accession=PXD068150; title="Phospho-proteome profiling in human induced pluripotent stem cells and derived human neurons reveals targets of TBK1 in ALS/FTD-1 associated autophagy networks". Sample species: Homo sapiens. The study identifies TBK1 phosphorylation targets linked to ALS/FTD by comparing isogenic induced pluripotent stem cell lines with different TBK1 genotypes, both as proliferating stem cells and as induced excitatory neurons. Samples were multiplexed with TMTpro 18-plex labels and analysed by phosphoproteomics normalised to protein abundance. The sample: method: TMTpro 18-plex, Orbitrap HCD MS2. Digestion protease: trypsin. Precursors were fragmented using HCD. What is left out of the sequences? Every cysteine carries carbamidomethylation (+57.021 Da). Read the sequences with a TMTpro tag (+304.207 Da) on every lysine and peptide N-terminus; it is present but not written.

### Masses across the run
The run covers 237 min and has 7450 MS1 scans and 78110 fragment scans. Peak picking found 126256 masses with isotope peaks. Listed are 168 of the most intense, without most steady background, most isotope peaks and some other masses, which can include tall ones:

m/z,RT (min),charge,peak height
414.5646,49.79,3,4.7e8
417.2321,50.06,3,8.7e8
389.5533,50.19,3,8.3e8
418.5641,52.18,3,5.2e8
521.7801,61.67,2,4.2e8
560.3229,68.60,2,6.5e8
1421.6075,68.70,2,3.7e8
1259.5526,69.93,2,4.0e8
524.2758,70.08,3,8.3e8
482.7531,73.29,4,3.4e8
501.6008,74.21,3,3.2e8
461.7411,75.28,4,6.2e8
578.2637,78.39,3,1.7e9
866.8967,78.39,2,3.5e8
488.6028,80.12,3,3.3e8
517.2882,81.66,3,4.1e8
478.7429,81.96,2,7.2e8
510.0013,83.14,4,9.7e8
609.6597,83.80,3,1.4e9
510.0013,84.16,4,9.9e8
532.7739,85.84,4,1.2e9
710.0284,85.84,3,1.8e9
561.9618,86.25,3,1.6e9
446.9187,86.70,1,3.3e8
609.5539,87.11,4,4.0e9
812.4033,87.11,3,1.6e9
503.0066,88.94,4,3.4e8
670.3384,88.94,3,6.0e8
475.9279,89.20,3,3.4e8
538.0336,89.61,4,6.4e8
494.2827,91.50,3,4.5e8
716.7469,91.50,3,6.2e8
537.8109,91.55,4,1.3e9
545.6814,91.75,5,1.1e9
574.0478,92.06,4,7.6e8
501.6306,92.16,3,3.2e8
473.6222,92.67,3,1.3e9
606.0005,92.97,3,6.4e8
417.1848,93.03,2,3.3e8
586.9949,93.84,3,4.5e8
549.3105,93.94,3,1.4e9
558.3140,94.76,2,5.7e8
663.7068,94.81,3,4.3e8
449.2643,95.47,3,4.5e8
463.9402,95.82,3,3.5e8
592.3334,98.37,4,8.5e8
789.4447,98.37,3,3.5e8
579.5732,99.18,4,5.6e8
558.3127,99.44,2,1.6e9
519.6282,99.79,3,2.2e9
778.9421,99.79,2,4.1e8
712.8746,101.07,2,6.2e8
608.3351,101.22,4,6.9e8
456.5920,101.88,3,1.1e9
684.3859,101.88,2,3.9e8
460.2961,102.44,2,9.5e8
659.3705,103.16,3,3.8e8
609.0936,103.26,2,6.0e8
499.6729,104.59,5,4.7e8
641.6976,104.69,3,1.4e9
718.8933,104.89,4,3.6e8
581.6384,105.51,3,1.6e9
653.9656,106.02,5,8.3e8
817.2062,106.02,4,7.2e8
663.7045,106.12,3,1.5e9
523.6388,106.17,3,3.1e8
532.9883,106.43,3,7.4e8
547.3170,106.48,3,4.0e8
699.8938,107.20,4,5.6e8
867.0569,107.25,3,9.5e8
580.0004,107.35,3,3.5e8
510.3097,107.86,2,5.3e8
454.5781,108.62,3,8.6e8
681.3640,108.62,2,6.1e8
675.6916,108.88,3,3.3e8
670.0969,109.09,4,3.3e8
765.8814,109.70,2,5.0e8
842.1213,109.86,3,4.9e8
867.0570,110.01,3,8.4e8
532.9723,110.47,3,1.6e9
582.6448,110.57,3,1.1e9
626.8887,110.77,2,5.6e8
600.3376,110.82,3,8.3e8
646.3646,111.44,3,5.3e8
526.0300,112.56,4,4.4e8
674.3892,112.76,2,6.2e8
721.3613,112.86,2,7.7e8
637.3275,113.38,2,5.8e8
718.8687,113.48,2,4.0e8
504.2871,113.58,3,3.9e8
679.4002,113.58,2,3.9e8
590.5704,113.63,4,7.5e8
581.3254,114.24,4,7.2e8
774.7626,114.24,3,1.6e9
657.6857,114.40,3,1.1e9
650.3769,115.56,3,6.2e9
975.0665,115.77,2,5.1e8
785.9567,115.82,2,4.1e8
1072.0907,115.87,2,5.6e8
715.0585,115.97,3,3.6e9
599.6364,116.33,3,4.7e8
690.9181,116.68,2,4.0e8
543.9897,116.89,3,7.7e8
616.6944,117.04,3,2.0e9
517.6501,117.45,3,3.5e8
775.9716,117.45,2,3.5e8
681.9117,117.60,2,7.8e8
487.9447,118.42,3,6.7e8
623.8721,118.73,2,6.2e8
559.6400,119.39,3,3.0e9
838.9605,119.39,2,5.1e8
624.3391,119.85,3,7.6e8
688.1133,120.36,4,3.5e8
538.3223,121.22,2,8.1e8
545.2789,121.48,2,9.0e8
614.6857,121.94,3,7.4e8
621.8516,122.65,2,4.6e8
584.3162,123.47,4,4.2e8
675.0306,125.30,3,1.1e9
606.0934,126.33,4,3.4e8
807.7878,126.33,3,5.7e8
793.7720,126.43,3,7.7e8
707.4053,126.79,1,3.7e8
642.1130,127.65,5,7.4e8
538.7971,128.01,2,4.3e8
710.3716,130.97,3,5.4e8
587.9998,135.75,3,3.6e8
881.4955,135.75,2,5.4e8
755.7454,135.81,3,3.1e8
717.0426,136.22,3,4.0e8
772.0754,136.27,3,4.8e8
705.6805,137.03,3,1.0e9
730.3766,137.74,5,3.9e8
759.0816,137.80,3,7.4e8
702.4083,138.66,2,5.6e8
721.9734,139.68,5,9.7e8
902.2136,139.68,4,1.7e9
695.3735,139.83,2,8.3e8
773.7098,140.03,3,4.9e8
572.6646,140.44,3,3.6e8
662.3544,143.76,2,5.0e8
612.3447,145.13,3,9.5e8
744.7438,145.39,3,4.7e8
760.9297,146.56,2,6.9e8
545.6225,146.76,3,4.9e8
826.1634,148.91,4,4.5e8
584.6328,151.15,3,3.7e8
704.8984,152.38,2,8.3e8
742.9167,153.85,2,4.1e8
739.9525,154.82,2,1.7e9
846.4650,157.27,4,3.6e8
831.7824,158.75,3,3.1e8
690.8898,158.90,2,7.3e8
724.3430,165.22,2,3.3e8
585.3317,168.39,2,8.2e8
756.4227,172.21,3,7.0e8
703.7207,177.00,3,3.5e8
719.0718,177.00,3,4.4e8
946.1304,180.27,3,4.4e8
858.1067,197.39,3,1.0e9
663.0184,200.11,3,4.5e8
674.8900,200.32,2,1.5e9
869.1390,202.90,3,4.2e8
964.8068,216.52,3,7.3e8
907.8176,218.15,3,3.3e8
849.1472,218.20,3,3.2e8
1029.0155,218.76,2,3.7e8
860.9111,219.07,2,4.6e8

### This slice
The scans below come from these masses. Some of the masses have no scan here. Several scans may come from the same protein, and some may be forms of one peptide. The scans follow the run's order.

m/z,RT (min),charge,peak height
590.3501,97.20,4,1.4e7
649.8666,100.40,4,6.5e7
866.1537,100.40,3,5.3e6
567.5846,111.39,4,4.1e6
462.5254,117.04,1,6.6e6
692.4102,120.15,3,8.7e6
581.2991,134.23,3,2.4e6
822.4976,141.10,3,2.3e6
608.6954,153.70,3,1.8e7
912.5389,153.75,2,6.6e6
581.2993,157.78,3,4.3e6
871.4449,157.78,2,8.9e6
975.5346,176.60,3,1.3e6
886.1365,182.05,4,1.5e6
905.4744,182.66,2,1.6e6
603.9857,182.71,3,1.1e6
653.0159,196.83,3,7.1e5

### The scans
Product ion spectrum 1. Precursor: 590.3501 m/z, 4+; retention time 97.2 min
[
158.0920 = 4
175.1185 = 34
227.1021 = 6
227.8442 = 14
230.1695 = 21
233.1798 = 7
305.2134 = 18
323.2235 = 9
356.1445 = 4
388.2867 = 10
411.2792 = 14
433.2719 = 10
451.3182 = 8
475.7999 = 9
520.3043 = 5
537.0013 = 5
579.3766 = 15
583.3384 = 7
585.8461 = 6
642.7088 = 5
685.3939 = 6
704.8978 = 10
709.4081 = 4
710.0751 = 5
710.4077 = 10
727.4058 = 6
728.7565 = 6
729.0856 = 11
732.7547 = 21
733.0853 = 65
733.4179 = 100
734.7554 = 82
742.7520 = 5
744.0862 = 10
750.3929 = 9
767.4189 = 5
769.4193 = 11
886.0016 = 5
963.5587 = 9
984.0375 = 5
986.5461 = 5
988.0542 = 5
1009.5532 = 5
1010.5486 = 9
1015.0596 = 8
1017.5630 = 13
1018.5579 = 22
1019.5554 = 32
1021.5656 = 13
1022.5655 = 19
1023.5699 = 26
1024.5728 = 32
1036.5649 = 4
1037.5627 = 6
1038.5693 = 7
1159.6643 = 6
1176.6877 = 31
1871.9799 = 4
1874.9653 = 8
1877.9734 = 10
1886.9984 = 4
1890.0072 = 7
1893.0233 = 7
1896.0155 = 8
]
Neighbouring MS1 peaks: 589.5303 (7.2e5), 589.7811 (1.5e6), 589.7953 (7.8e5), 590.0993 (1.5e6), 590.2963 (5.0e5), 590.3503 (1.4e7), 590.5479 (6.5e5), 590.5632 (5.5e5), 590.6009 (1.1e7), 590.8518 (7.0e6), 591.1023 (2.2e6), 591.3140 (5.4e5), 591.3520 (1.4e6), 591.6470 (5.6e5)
Proposed peptide: QSTEKPEETLKR (confidence 99%)
From: A-kinase anchor protein 12 (AKAP12, Q02952)
Explained peaks:
175.1185 → y(1)
411.2792 → y(4)++
475.7999 → y(5)++
1176.6877 → y(7)
537.0013 → y(8)+++
963.5587 → y(11)++
642.7088 → y(11)+++
433.2719 → b(1)
520.3043 → b(2)
750.3929 → b(4)
704.8978 → b(7)++
769.4193 → b(8)++
728.7565 → b(11)+++
158.0920 → y(1)-NH3
1159.6643 → y(7)-NH3
583.3384 → b(5)-NH3++
585.8461 → prec-H2O++++
356.1445 → internal PEE
305.2134 → whole tag
729.0856 → b(11)+++ M+1

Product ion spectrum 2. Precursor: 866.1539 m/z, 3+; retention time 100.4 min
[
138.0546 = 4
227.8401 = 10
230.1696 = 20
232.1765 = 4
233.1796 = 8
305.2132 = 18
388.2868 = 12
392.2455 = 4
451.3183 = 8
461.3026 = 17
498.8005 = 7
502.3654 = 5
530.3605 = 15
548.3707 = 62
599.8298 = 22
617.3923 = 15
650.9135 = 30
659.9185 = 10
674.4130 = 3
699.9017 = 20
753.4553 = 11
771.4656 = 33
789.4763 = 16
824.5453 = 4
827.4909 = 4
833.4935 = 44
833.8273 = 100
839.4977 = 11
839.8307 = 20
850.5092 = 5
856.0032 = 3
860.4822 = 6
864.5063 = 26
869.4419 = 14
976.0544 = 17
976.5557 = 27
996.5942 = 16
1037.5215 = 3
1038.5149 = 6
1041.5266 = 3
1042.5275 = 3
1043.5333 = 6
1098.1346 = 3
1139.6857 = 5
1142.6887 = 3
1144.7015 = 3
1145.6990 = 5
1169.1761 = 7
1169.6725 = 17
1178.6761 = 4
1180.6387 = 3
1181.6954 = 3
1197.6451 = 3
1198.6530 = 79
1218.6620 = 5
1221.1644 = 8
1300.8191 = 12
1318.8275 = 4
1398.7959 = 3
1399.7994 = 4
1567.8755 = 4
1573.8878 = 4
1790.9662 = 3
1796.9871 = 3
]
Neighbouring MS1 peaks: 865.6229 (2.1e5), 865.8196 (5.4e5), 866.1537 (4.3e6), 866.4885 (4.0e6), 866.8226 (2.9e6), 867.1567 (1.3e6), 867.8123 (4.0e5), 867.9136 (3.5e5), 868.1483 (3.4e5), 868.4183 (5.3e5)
Proposed peptide: SKGDSDPKPGS[Phospho]PK (confidence 99%)
From: PHD finger protein 20 (PHF20, Q9BVI0)
Explained peaks:
451.3183 → y(1)
548.3707 → y(2)
869.4419 → y(5)
1398.7959 → y(7)
699.9017 → y(7)++
392.2455 → b(1)
824.5453 → b(2)
996.5942 → b(4)
498.8005 → b(4)++
1198.6530 → b(6)
599.8298 → b(6)++
864.5063 → b(8)++
530.3605 → y(2)-H2O
617.3923 → y(3)-H3PO4
674.4130 → y(4)-H3PO4
771.4656 → y(5)-H3PO4
1300.8191 → y(7)-H3PO4
650.9135 → y(7)-H3PO4++
1180.6387 → b(6)-H2O
976.0544 → b(11)-H3PO4++
833.4935 → prec-H3PO4+++
860.4822 → prec-NH3+++
305.2132 → whole tag
833.8273 → prec-H3PO4+++ M+1
976.5557 → b(11)-H3PO4++ M+1
1399.7994 → y(7) M+1

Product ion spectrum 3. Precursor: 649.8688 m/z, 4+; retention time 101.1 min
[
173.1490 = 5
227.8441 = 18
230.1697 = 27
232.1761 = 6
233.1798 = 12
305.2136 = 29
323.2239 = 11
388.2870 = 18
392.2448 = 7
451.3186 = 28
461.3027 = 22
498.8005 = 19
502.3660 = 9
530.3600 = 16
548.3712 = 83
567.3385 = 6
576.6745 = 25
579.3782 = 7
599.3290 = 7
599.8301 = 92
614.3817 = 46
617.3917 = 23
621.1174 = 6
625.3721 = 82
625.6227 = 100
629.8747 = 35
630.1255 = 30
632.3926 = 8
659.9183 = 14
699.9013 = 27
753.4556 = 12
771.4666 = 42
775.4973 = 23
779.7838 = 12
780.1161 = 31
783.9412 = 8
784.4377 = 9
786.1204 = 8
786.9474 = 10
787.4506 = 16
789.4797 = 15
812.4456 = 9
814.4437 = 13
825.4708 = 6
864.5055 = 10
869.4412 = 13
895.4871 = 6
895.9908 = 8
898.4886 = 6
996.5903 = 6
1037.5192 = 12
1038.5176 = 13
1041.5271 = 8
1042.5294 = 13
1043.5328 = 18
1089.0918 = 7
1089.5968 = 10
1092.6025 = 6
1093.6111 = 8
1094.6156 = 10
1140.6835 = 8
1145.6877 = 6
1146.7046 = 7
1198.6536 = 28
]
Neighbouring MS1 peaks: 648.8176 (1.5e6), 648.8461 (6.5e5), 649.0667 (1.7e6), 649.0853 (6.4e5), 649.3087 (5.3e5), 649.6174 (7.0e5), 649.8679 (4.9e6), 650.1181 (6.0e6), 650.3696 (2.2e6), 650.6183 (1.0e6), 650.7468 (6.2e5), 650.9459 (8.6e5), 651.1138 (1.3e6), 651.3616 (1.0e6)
The same neutral mass as scan 2, in a different charge state. Shared peaks include scan 2's b(4)++, b(6), b(6)++, b(8)++, y(1), y(2), y(5) and y(7)++.
Proposed peptide: SKGDSDPKPGS[Phospho]PK (confidence 99%)
From: PHD finger protein 20 (PHF20, Q9BVI0)
Explained peaks:
451.3186 → y(1)
548.3712 → y(2)
869.4412 → y(5)
699.9013 → y(7)++
392.2448 → b(1)
996.5903 → b(4)
498.8005 → b(4)++
1198.6536 → b(6)
599.8301 → b(6)++
864.5055 → b(8)++
576.6745 → b(8)+++
530.3600 → y(2)-H2O
617.3917 → y(3)-H3PO4
771.4666 → y(5)-H3PO4
625.3721 → prec-H3PO4++++
305.2136 → whole tag
625.6227 → prec-H3PO4++++ M+1

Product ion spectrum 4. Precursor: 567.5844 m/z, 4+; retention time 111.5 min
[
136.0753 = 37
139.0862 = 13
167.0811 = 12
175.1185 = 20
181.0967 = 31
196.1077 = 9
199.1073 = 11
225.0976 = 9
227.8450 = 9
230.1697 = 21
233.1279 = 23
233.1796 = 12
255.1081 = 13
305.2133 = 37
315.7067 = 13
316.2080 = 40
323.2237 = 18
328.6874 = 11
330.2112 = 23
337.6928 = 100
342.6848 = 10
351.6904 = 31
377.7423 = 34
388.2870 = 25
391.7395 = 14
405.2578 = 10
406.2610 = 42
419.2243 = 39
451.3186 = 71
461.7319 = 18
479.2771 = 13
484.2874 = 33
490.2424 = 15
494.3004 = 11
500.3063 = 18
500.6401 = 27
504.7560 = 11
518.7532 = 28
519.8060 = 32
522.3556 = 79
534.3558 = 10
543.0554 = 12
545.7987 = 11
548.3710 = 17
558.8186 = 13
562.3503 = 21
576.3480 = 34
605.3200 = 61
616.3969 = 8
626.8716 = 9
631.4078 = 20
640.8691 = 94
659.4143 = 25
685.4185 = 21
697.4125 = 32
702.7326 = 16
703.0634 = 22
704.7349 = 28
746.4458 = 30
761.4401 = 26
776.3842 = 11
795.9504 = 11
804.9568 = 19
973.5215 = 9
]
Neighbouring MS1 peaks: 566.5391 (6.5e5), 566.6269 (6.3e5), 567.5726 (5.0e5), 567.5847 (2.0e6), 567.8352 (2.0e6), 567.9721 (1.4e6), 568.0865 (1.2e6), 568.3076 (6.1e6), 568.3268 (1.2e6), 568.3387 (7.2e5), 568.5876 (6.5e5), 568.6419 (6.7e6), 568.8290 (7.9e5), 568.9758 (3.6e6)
Proposed peptide: KDDALELQSHAK (confidence 99%)
From: A-kinase anchor protein 12 (AKAP12, Q02952)
Explained peaks:
451.3186 → y(1)
522.3556 → y(2)
659.4143 → y(3)
330.2112 → y(3)++
746.4458 → y(4)
494.3004 → y(6)++
558.8186 → y(7)++
484.2874 → b(3)++
519.8060 → b(4)++
576.3480 → b(5)++
640.8691 → b(6)++
697.4125 → b(7)++
761.4401 → b(8)++
804.9568 → b(9)++
795.9504 → b(9)-H2O++
305.2133 → whole tag

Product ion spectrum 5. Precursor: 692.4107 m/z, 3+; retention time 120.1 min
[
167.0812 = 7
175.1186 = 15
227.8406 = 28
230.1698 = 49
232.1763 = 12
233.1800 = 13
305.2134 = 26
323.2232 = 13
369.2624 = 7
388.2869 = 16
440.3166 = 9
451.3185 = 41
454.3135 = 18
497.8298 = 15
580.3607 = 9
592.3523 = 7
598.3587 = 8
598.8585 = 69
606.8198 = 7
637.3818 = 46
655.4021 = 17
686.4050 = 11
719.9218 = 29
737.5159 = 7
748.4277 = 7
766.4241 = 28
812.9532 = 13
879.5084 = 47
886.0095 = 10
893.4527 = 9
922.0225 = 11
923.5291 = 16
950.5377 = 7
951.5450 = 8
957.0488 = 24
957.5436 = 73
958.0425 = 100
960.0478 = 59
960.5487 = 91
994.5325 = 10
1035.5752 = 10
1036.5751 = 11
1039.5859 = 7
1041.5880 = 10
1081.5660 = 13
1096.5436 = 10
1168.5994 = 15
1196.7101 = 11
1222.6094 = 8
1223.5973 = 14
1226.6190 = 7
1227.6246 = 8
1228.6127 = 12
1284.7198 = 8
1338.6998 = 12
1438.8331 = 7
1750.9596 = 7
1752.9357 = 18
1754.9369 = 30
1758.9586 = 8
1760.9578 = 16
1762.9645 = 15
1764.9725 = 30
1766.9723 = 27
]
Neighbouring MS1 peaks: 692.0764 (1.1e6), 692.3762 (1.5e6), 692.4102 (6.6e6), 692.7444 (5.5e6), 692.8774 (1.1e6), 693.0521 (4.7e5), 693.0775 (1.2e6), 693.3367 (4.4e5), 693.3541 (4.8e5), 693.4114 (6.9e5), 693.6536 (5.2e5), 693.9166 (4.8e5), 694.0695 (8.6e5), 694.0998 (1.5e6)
Proposed peptide: KGLSSDLEGEK (confidence 99%)
From: A-kinase anchor protein 12 (AKAP12, Q02952)
Explained peaks:
451.3185 → y(1)
580.3607 → y(2)
637.3818 → y(3)
766.4241 → y(4)
879.5084 → y(5)
994.5325 → y(6)
1081.5660 → y(7)
1168.5994 → y(8)
1338.6998 → y(10)
737.5159 → b(1)
369.2624 → b(1)++
454.3135 → b(3)++
497.8298 → b(4)++
1196.7101 → b(6)
598.8585 → b(6)++
655.4021 → b(7)++
1438.8331 → b(8)
719.9218 → b(8)++
748.4277 → b(9)++
812.9532 → b(10)++
686.4050 → prec-H2O+++
305.2134 → whole tag

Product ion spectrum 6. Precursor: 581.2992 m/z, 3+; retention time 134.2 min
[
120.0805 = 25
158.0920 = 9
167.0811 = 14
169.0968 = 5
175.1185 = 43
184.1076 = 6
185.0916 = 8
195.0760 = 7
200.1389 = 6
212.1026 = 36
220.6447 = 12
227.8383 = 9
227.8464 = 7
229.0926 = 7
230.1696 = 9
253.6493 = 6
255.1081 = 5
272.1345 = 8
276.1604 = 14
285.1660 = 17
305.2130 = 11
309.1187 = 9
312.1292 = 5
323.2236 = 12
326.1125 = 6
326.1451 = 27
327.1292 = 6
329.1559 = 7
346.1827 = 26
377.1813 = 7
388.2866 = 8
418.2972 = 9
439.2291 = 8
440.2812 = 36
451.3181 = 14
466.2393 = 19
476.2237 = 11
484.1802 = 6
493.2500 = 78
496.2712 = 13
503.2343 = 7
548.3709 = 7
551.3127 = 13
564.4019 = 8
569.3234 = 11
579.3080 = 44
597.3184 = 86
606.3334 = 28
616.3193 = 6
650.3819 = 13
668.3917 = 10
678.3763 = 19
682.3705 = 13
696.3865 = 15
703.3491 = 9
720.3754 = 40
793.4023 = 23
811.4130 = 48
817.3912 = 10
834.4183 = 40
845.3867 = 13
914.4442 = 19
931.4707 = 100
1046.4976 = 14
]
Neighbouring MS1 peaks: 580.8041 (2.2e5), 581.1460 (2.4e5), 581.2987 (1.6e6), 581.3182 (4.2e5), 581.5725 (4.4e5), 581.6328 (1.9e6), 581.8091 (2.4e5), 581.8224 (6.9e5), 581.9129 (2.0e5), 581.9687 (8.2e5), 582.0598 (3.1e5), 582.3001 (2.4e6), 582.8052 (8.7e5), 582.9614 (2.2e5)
Proposed peptide: EYVDPNNIFGNR (confidence 99%)
From: Alkyldihydroxyacetonephosphate synthase, peroxisomal (AGPS, O00116)
Explained peaks:
175.1185 → y(1)
346.1827 → y(3)
493.2500 → y(4)
606.3334 → y(5)
720.3754 → y(6)
834.4183 → y(7)
931.4707 → y(8)
466.2393 → y(8)++
1046.4976 → y(9)
597.3184 → b(2)
696.3865 → b(3)
811.4130 → b(4)
158.0920 → y(1)-NH3
272.1345 → y(2)-NH3
329.1559 → y(3)-NH3
476.2237 → y(4)-NH3
703.3491 → y(6)-NH3
817.3912 → y(7)-NH3
914.4442 → y(8)-NH3
579.3080 → b(2)-H2O
678.3763 → b(3)-H2O
793.4023 → b(4)-H2O
569.3234 → a(2)
668.3917 → a(3)
184.1076 → internal PN-CO
212.1026 → internal PN
229.0926 → internal NN
326.1451 → internal PNN
327.1292 → internal DPN
439.2291 → internal PNNI
120.0805 → immonium F
305.2130 → whole tag

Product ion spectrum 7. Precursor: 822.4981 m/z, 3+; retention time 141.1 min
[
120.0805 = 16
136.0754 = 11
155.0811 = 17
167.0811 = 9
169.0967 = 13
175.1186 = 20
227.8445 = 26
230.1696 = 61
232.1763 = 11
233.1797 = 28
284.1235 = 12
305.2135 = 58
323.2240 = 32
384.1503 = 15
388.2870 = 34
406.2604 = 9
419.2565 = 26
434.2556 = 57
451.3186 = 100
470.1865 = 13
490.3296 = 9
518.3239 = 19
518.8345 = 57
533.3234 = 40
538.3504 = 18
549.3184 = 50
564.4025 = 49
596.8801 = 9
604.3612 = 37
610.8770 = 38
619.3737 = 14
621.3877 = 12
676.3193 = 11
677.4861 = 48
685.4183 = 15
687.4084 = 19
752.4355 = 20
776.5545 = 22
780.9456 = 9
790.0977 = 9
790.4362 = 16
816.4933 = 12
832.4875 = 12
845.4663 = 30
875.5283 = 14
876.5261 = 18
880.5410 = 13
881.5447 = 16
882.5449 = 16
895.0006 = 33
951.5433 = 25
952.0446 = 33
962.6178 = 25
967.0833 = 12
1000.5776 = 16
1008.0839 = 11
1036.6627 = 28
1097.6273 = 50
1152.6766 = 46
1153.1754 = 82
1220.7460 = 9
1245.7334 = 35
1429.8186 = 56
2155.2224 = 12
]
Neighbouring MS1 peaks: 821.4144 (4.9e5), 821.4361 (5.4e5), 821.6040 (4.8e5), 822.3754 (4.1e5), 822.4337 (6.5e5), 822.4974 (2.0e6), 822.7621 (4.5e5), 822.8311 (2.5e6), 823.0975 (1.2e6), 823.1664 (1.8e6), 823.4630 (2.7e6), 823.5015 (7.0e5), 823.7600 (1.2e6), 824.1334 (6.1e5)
Proposed peptide: EVAKPSPGEGEVLLK (confidence 99%)
From: Quinone oxidoreductase PIG3 (TP53I3, Q53FA7)
Explained peaks:
451.3186 → y(1)
564.4025 → y(2)
677.4861 → y(3)
776.5545 → y(4)
962.6178 → y(6)
1245.7334 → y(9)
1429.8186 → y(11)
967.0833 → y(13)++
434.2556 → b(1)
533.3234 → b(2)
604.3612 → b(3)
1036.6627 → b(4)
518.8345 → b(4)++
1220.7460 → b(6)
610.8770 → b(6)++
752.4355 → b(9)++
780.9456 → b(10)++
845.4663 → b(11)++
895.0006 → b(12)++
951.5433 → b(13)++
1008.0839 → b(14)++
406.2604 → a(1)
816.4933 → prec-H2O+++
155.0811 → internal PG
284.1235 → internal PGE
470.1865 → internal PGEGE
305.2135 → whole tag
952.0446 → b(13)++ M+1

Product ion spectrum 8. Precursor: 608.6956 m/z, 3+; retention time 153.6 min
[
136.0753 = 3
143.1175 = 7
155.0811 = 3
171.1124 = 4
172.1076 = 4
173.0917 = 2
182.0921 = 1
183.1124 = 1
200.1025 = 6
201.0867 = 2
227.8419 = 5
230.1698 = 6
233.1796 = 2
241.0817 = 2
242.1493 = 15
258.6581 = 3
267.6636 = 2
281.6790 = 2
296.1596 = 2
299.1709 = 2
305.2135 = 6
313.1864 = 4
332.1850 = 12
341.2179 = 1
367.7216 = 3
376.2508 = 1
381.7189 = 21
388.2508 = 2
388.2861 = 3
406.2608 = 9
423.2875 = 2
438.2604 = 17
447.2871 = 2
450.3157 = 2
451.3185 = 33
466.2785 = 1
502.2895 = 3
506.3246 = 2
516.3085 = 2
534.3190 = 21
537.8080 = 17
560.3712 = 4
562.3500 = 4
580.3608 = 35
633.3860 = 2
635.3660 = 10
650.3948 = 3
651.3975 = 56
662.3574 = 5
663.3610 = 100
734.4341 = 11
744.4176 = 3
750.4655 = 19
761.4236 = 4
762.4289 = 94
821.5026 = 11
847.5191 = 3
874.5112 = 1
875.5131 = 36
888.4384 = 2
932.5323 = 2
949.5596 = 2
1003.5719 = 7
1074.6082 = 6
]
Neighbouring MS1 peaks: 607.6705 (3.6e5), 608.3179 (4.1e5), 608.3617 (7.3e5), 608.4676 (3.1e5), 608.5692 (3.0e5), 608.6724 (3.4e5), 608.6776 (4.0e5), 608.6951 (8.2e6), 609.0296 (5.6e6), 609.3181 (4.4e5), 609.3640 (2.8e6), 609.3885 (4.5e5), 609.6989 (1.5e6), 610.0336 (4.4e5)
Proposed peptide: TQEVLQAVAEK (confidence 99%)
From: A-kinase anchor protein 12 (AKAP12, Q02952)
Explained peaks:
451.3185 → y(1)
580.3608 → y(2)
651.3975 → y(3)
750.4655 → y(4)
821.5026 → y(5)
949.5596 → y(6)
406.2608 → b(1)
534.3190 → b(2)
663.3610 → b(3)
762.4289 → b(4)
875.5131 → b(5)
1003.5719 → b(6)
1074.6082 → b(7)
562.3500 → y(2)-H2O
281.6790 → y(2)-H2O++
633.3860 → y(3)-H2O
932.5323 → y(6)-NH3
466.2785 → y(6)-H2O++
516.3085 → b(2)-H2O
744.4176 → b(4)-H2O
506.3246 → a(2)
635.3660 → a(3)
734.4341 → a(4)
847.5191 → a(5)
143.1175 → internal AV-CO
171.1124 → internal AV
172.1076 → internal QA-CO
173.0917 → internal AE-CO
200.1025 → internal QA
201.0867 → internal AE
242.1493 → internal LQ
299.1709 → internal QAV
313.1864 → internal LQA
341.2179 → internal VLQ
305.2135 → whole tag

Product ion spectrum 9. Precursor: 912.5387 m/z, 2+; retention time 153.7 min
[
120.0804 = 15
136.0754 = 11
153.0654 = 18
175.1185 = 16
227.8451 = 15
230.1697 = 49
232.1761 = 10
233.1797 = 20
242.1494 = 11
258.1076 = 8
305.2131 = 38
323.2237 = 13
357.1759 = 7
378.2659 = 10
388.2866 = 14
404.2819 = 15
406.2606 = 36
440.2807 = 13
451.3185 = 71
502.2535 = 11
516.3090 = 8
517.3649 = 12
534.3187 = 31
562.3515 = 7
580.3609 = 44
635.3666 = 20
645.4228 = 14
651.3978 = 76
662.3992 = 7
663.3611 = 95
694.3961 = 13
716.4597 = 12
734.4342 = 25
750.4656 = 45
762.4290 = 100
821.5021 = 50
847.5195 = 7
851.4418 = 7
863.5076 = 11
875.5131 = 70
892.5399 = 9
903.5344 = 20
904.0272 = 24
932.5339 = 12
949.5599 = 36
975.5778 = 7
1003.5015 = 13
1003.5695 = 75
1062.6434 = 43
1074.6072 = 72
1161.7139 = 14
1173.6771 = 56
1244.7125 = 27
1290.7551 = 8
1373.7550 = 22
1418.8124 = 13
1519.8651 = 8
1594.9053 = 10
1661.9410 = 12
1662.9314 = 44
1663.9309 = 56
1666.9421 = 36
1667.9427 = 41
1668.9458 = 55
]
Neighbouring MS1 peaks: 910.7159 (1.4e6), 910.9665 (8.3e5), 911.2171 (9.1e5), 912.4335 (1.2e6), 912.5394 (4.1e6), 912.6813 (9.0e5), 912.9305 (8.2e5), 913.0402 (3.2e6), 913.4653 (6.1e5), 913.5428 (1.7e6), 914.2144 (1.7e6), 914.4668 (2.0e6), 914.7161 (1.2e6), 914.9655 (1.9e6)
Same neutral mass as scan 8, at another charge and at about the same time. The peaks in common include scan 8's b(6), b(7), y(1), y(2), y(3), y(4), y(5) and y(6).
Proposed peptide: TQEVLQAVAEK (confidence 99%)
From: A-kinase anchor protein 12 (AKAP12, Q02952)
Explained peaks:
451.3185 → y(1)
580.3609 → y(2)
651.3978 → y(3)
750.4656 → y(4)
821.5021 → y(5)
949.5599 → y(6)
1062.6434 → y(7)
1161.7139 → y(8)
1290.7551 → y(9)
1418.8124 → y(10)
406.2606 → b(1)
534.3187 → b(2)
663.3611 → b(3)
762.4290 → b(4)
875.5131 → b(5)
1003.5695 → b(6)
1074.6072 → b(7)
1173.6771 → b(8)
1244.7125 → b(9)
1373.7550 → b(10)
562.3515 → y(2)-H2O
932.5339 → y(6)-NH3
516.3090 → b(2)-H2O
378.2659 → a(1)
635.3666 → a(3)
734.4342 → a(4)
847.5195 → a(5)
975.5778 → a(6)
903.5344 → prec-H2O++
904.0272 → prec-NH3++
242.1494 → internal LQ
258.1076 → internal QE
357.1759 → internal QEV
305.2131 → whole tag

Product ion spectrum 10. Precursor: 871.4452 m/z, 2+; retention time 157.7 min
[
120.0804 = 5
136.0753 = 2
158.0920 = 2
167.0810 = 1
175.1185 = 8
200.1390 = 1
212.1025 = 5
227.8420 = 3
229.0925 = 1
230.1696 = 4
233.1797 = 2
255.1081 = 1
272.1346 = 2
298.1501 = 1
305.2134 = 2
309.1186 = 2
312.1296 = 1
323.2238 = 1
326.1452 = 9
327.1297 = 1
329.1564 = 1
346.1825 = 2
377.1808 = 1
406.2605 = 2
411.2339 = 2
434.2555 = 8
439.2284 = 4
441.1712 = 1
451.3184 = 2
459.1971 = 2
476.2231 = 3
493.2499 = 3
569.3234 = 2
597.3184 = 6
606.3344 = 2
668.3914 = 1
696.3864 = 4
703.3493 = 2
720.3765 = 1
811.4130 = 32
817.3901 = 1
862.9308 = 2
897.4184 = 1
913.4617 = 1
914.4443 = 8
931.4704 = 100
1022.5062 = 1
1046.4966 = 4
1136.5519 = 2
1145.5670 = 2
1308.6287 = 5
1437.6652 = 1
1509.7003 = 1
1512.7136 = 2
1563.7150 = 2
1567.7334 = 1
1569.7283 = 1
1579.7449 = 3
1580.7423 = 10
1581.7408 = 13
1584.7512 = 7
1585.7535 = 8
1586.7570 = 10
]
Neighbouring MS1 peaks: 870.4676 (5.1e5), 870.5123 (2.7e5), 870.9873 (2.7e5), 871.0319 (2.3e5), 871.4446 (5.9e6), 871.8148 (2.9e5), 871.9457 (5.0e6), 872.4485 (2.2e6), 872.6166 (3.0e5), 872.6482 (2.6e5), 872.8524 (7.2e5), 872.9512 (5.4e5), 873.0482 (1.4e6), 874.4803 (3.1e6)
The same neutral mass as scan 6, in a different charge state, but 24 min later. Recurring here: that scan's b(4), y(1), y(3), y(4), y(5), y(6), y(8) and y(9).
Proposed peptide: EYVDPNNIFGNR (confidence 99%)
From: Alkyldihydroxyacetonephosphate synthase, peroxisomal (AGPS, O00116)
Explained peaks:
175.1185 → y(1)
346.1825 → y(3)
493.2499 → y(4)
606.3344 → y(5)
720.3765 → y(6)
931.4704 → y(8)
1046.4966 → y(9)
1145.5670 → y(10)
1308.6287 → y(11)
434.2555 → b(1)
597.3184 → b(2)
696.3864 → b(3)
811.4130 → b(4)
1022.5062 → b(6)
1136.5519 → b(7)
158.0920 → y(1)-NH3
272.1346 → y(2)-NH3
329.1564 → y(3)-NH3
476.2231 → y(4)-NH3
703.3493 → y(6)-NH3
817.3901 → y(7)-NH3
914.4443 → y(8)-NH3
406.2605 → a(1)
569.3234 → a(2)
668.3914 → a(3)
862.9308 → prec-NH3++
212.1025 → internal PN
229.0925 → internal NN
326.1452 → internal PNN
327.1297 → internal DPN
439.2284 → internal PNNI
441.1712 → internal DPNN
120.0804 → immonium F
136.0753 → immonium Y
305.2134 → whole tag

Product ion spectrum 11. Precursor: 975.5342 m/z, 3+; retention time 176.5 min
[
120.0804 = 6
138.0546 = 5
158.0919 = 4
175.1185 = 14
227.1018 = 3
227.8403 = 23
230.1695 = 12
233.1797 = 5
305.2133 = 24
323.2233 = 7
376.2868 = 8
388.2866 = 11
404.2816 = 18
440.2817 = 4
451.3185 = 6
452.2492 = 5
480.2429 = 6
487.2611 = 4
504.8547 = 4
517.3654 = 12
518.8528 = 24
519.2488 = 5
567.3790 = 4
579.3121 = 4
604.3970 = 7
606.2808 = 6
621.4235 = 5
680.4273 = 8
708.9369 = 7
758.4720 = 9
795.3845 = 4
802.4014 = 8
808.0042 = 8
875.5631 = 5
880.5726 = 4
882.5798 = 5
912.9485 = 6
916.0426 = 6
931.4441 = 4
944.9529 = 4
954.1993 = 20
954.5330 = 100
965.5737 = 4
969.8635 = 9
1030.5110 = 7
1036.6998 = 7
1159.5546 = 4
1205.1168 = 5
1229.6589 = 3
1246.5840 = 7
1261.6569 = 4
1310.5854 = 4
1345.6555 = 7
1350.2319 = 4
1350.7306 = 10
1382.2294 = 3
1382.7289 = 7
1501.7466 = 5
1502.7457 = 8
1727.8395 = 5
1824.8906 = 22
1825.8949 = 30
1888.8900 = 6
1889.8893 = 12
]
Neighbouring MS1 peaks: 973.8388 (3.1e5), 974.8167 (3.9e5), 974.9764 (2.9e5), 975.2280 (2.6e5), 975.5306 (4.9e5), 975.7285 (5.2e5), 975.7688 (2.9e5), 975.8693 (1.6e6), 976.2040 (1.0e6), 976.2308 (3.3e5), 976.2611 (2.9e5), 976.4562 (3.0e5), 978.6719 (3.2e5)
Proposed peptide: VLSKPPEGVVSEVEM[Oxidation]LSSQER (confidence 99%)
From: A-kinase anchor protein 12 (AKAP12, Q02952)
Explained peaks:
175.1185 → y(1)
519.2488 → y(4)
606.2808 → y(5)
1310.5854 → y(11)
1888.8900 → y(17)
944.9529 → y(17)++
404.2816 → b(1)
517.3654 → b(2)
604.3970 → b(3)
1036.6998 → b(4)
518.8528 → b(4)++
567.3790 → b(5)++
680.4273 → b(7)++
708.9369 → b(8)++
758.4720 → b(9)++
808.0042 → b(10)++
916.0426 → b(12)++
965.5737 → b(13)++
158.0919 → y(1)-NH3
802.4014 → y(7)-CH4SO
931.4441 → y(8)-CH4SO
1030.5110 → y(9)-CH4SO
1159.5546 → y(10)-CH4SO
1246.5840 → y(11)-CH4SO
1345.6555 → y(12)-CH4SO
1501.7466 → y(14)-CH4SO
1727.8395 → y(16)-CH4SO
1824.8906 → y(17)-CH4SO
912.9485 → y(17)-CH4SO++
376.2868 → a(1)
954.1993 → prec-CH4SO+++
969.8635 → prec-NH3+++
480.2429 → internal PPEGV
579.3121 → internal PPEGVV
305.2133 → whole tag
1502.7457 → y(14)-CH4SO M+1
1825.8949 → y(17)-CH4SO M+1
1889.8893 → y(17) M+1

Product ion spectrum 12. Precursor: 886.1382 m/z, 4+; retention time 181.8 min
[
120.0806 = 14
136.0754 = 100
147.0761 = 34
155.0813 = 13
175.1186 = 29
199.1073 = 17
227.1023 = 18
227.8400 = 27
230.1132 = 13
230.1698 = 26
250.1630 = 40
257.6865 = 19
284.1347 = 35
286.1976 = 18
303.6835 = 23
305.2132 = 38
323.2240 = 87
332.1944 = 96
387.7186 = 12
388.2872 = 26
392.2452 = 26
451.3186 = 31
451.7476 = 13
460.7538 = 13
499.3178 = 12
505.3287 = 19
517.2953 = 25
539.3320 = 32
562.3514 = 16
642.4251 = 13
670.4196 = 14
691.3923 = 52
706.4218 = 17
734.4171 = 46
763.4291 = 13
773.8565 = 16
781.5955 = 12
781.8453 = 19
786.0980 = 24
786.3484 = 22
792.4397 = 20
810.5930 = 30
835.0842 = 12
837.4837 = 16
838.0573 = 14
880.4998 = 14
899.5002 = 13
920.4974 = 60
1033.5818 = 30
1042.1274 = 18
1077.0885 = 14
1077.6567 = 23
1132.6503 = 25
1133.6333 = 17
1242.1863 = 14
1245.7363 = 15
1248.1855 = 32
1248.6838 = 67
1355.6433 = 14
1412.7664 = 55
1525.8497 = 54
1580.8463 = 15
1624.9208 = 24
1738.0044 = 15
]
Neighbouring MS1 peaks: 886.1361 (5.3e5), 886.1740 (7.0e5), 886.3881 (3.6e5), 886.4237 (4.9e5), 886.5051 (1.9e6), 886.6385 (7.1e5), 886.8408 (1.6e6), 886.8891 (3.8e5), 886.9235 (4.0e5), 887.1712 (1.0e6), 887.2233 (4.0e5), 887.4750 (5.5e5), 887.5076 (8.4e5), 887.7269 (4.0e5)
Proposed peptide: no reliable match

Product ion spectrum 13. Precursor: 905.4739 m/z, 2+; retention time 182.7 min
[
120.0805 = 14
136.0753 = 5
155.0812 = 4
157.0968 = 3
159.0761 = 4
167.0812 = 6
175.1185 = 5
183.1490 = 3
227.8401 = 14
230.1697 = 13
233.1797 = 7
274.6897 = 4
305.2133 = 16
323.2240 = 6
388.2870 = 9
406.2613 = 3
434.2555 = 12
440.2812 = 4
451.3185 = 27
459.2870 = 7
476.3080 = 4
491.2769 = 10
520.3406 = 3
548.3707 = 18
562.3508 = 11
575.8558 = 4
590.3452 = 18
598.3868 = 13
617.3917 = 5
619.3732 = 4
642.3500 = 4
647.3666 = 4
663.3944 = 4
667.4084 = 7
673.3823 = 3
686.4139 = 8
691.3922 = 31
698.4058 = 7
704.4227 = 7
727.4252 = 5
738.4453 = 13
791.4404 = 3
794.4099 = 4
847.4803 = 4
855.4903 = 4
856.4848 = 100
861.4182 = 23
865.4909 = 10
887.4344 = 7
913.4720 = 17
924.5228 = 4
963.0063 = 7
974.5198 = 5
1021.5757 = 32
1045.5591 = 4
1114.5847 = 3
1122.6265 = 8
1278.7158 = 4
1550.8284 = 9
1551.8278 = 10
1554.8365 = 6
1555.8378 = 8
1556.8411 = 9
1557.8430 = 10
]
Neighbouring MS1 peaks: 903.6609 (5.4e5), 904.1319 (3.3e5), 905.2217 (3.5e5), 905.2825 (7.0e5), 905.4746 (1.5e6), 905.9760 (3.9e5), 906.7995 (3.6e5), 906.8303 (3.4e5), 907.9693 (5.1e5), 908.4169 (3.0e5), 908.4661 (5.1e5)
Proposed peptide: EGVTPWAS[Phospho]FK (confidence 99%)
From: A-kinase anchor protein 12 (AKAP12, Q02952)
Explained peaks:
451.3185 → y(1)
598.3868 → y(2)
434.2555 → b(1)
491.2769 → b(2)
590.3452 → b(3)
691.3922 → b(4)
974.5198 → b(6)
1045.5591 → b(7)
667.4084 → y(3)-H3PO4
738.4453 → y(4)-H3PO4
924.5228 → y(5)-H3PO4
1021.5757 → y(6)-H3PO4
1122.6265 → y(7)-H3PO4
1278.7158 → y(9)-H3PO4
673.3823 → b(4)-H2O
1114.5847 → b(8)-H3PO4
406.2613 → a(1)
562.3508 → a(3)
663.3944 → a(4)
856.4848 → prec-H3PO4++
157.0968 → internal GV
120.0805 → immonium F
305.2133 → whole tag

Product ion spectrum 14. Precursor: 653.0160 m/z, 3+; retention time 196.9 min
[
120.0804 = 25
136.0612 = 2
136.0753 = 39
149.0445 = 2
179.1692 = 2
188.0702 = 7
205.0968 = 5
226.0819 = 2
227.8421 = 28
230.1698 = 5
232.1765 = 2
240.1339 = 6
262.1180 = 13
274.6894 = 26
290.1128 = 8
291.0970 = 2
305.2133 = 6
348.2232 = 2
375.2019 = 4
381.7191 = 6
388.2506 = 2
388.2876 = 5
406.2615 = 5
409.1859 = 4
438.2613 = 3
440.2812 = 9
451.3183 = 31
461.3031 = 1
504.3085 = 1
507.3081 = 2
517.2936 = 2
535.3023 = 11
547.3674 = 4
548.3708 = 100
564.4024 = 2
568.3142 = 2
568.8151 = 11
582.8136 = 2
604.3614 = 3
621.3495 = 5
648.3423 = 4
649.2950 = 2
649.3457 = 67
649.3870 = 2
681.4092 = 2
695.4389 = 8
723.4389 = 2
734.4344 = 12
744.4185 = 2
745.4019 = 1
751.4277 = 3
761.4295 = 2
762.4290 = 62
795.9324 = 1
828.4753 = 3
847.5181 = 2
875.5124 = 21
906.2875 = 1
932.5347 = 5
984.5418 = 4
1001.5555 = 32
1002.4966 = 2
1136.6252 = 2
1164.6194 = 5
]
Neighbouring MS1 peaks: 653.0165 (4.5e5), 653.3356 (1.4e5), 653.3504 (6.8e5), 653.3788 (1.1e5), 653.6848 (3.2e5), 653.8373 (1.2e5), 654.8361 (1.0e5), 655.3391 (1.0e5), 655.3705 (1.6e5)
Proposed peptide: TENLLGS[Phospho]YFPK (confidence 99%)
From: Proteasome activator complex subunit 1 (PSME1, Q06323)
Explained peaks:
451.3183 → y(1)
548.3708 → y(2)
274.6894 → y(2)++
695.4389 → y(3)
348.2232 → y(3)++
406.2615 → b(1)
535.3023 → b(2)
649.3457 → b(3)
762.4290 → b(4)
875.5124 → b(5)
932.5347 → b(6)
984.5418 → y(6)-H3PO4
517.2936 → b(2)-H2O
744.4185 → b(4)-H2O
745.4019 → b(4)-NH3
1001.5555 → b(7)-H3PO4
1164.6194 → b(8)-H3PO4
507.3081 → a(2)
621.3495 → a(3)
734.4344 → a(4)
847.5181 → a(5)
120.0804 → immonium F
136.0753 → immonium Y
305.2133 → whole tag

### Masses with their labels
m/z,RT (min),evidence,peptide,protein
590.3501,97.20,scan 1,QSTEKPEETLKR,AKAP12
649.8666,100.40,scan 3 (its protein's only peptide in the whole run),SKGDSDPKPGS[Phospho]PK,PHF20 (rests on one peptide)
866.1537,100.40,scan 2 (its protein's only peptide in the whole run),SKGDSDPKPGS[Phospho]PK,PHF20 (rests on one peptide)
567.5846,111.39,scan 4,KDDALELQSHAK,AKAP12
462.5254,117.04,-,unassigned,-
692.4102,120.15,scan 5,KGLSSDLEGEK,AKAP12
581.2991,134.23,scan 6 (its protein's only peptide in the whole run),EYVDPNNIFGNR,AGPS (rests on one peptide)
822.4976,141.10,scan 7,EVAKPSPGEGEVLLK,TP53I3
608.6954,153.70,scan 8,TQEVLQAVAEK,AKAP12
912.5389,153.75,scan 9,TQEVLQAVAEK,AKAP12
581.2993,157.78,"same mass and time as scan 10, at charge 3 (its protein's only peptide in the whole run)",EYVDPNNIFGNR,AGPS (rests on one peptide)
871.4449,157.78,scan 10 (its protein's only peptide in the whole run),EYVDPNNIFGNR,AGPS (rests on one peptide)
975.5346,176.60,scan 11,VLSKPPEGVVSEVEM[Oxidation]LSSQER,AKAP12
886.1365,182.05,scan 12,unassigned,-
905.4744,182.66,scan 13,EGVTPWAS[Phospho]FK,AKAP12
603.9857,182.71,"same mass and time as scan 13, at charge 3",EGVTPWAS[Phospho]FK,AKAP12
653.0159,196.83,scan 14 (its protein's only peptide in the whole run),TENLLGS[Phospho]YFPK,PSME1 (rests on one peptide)

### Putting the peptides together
- Scans 1, 4, 5, 8, 9, 11 and 13: 6 peptides of A-kinase anchor protein 12 (AKAP12, Q02952). These scans cover residues 234-245, 488-508, 605-614, 1039-1049, 1316-1327 and 1494-1504 of its 1782 residues.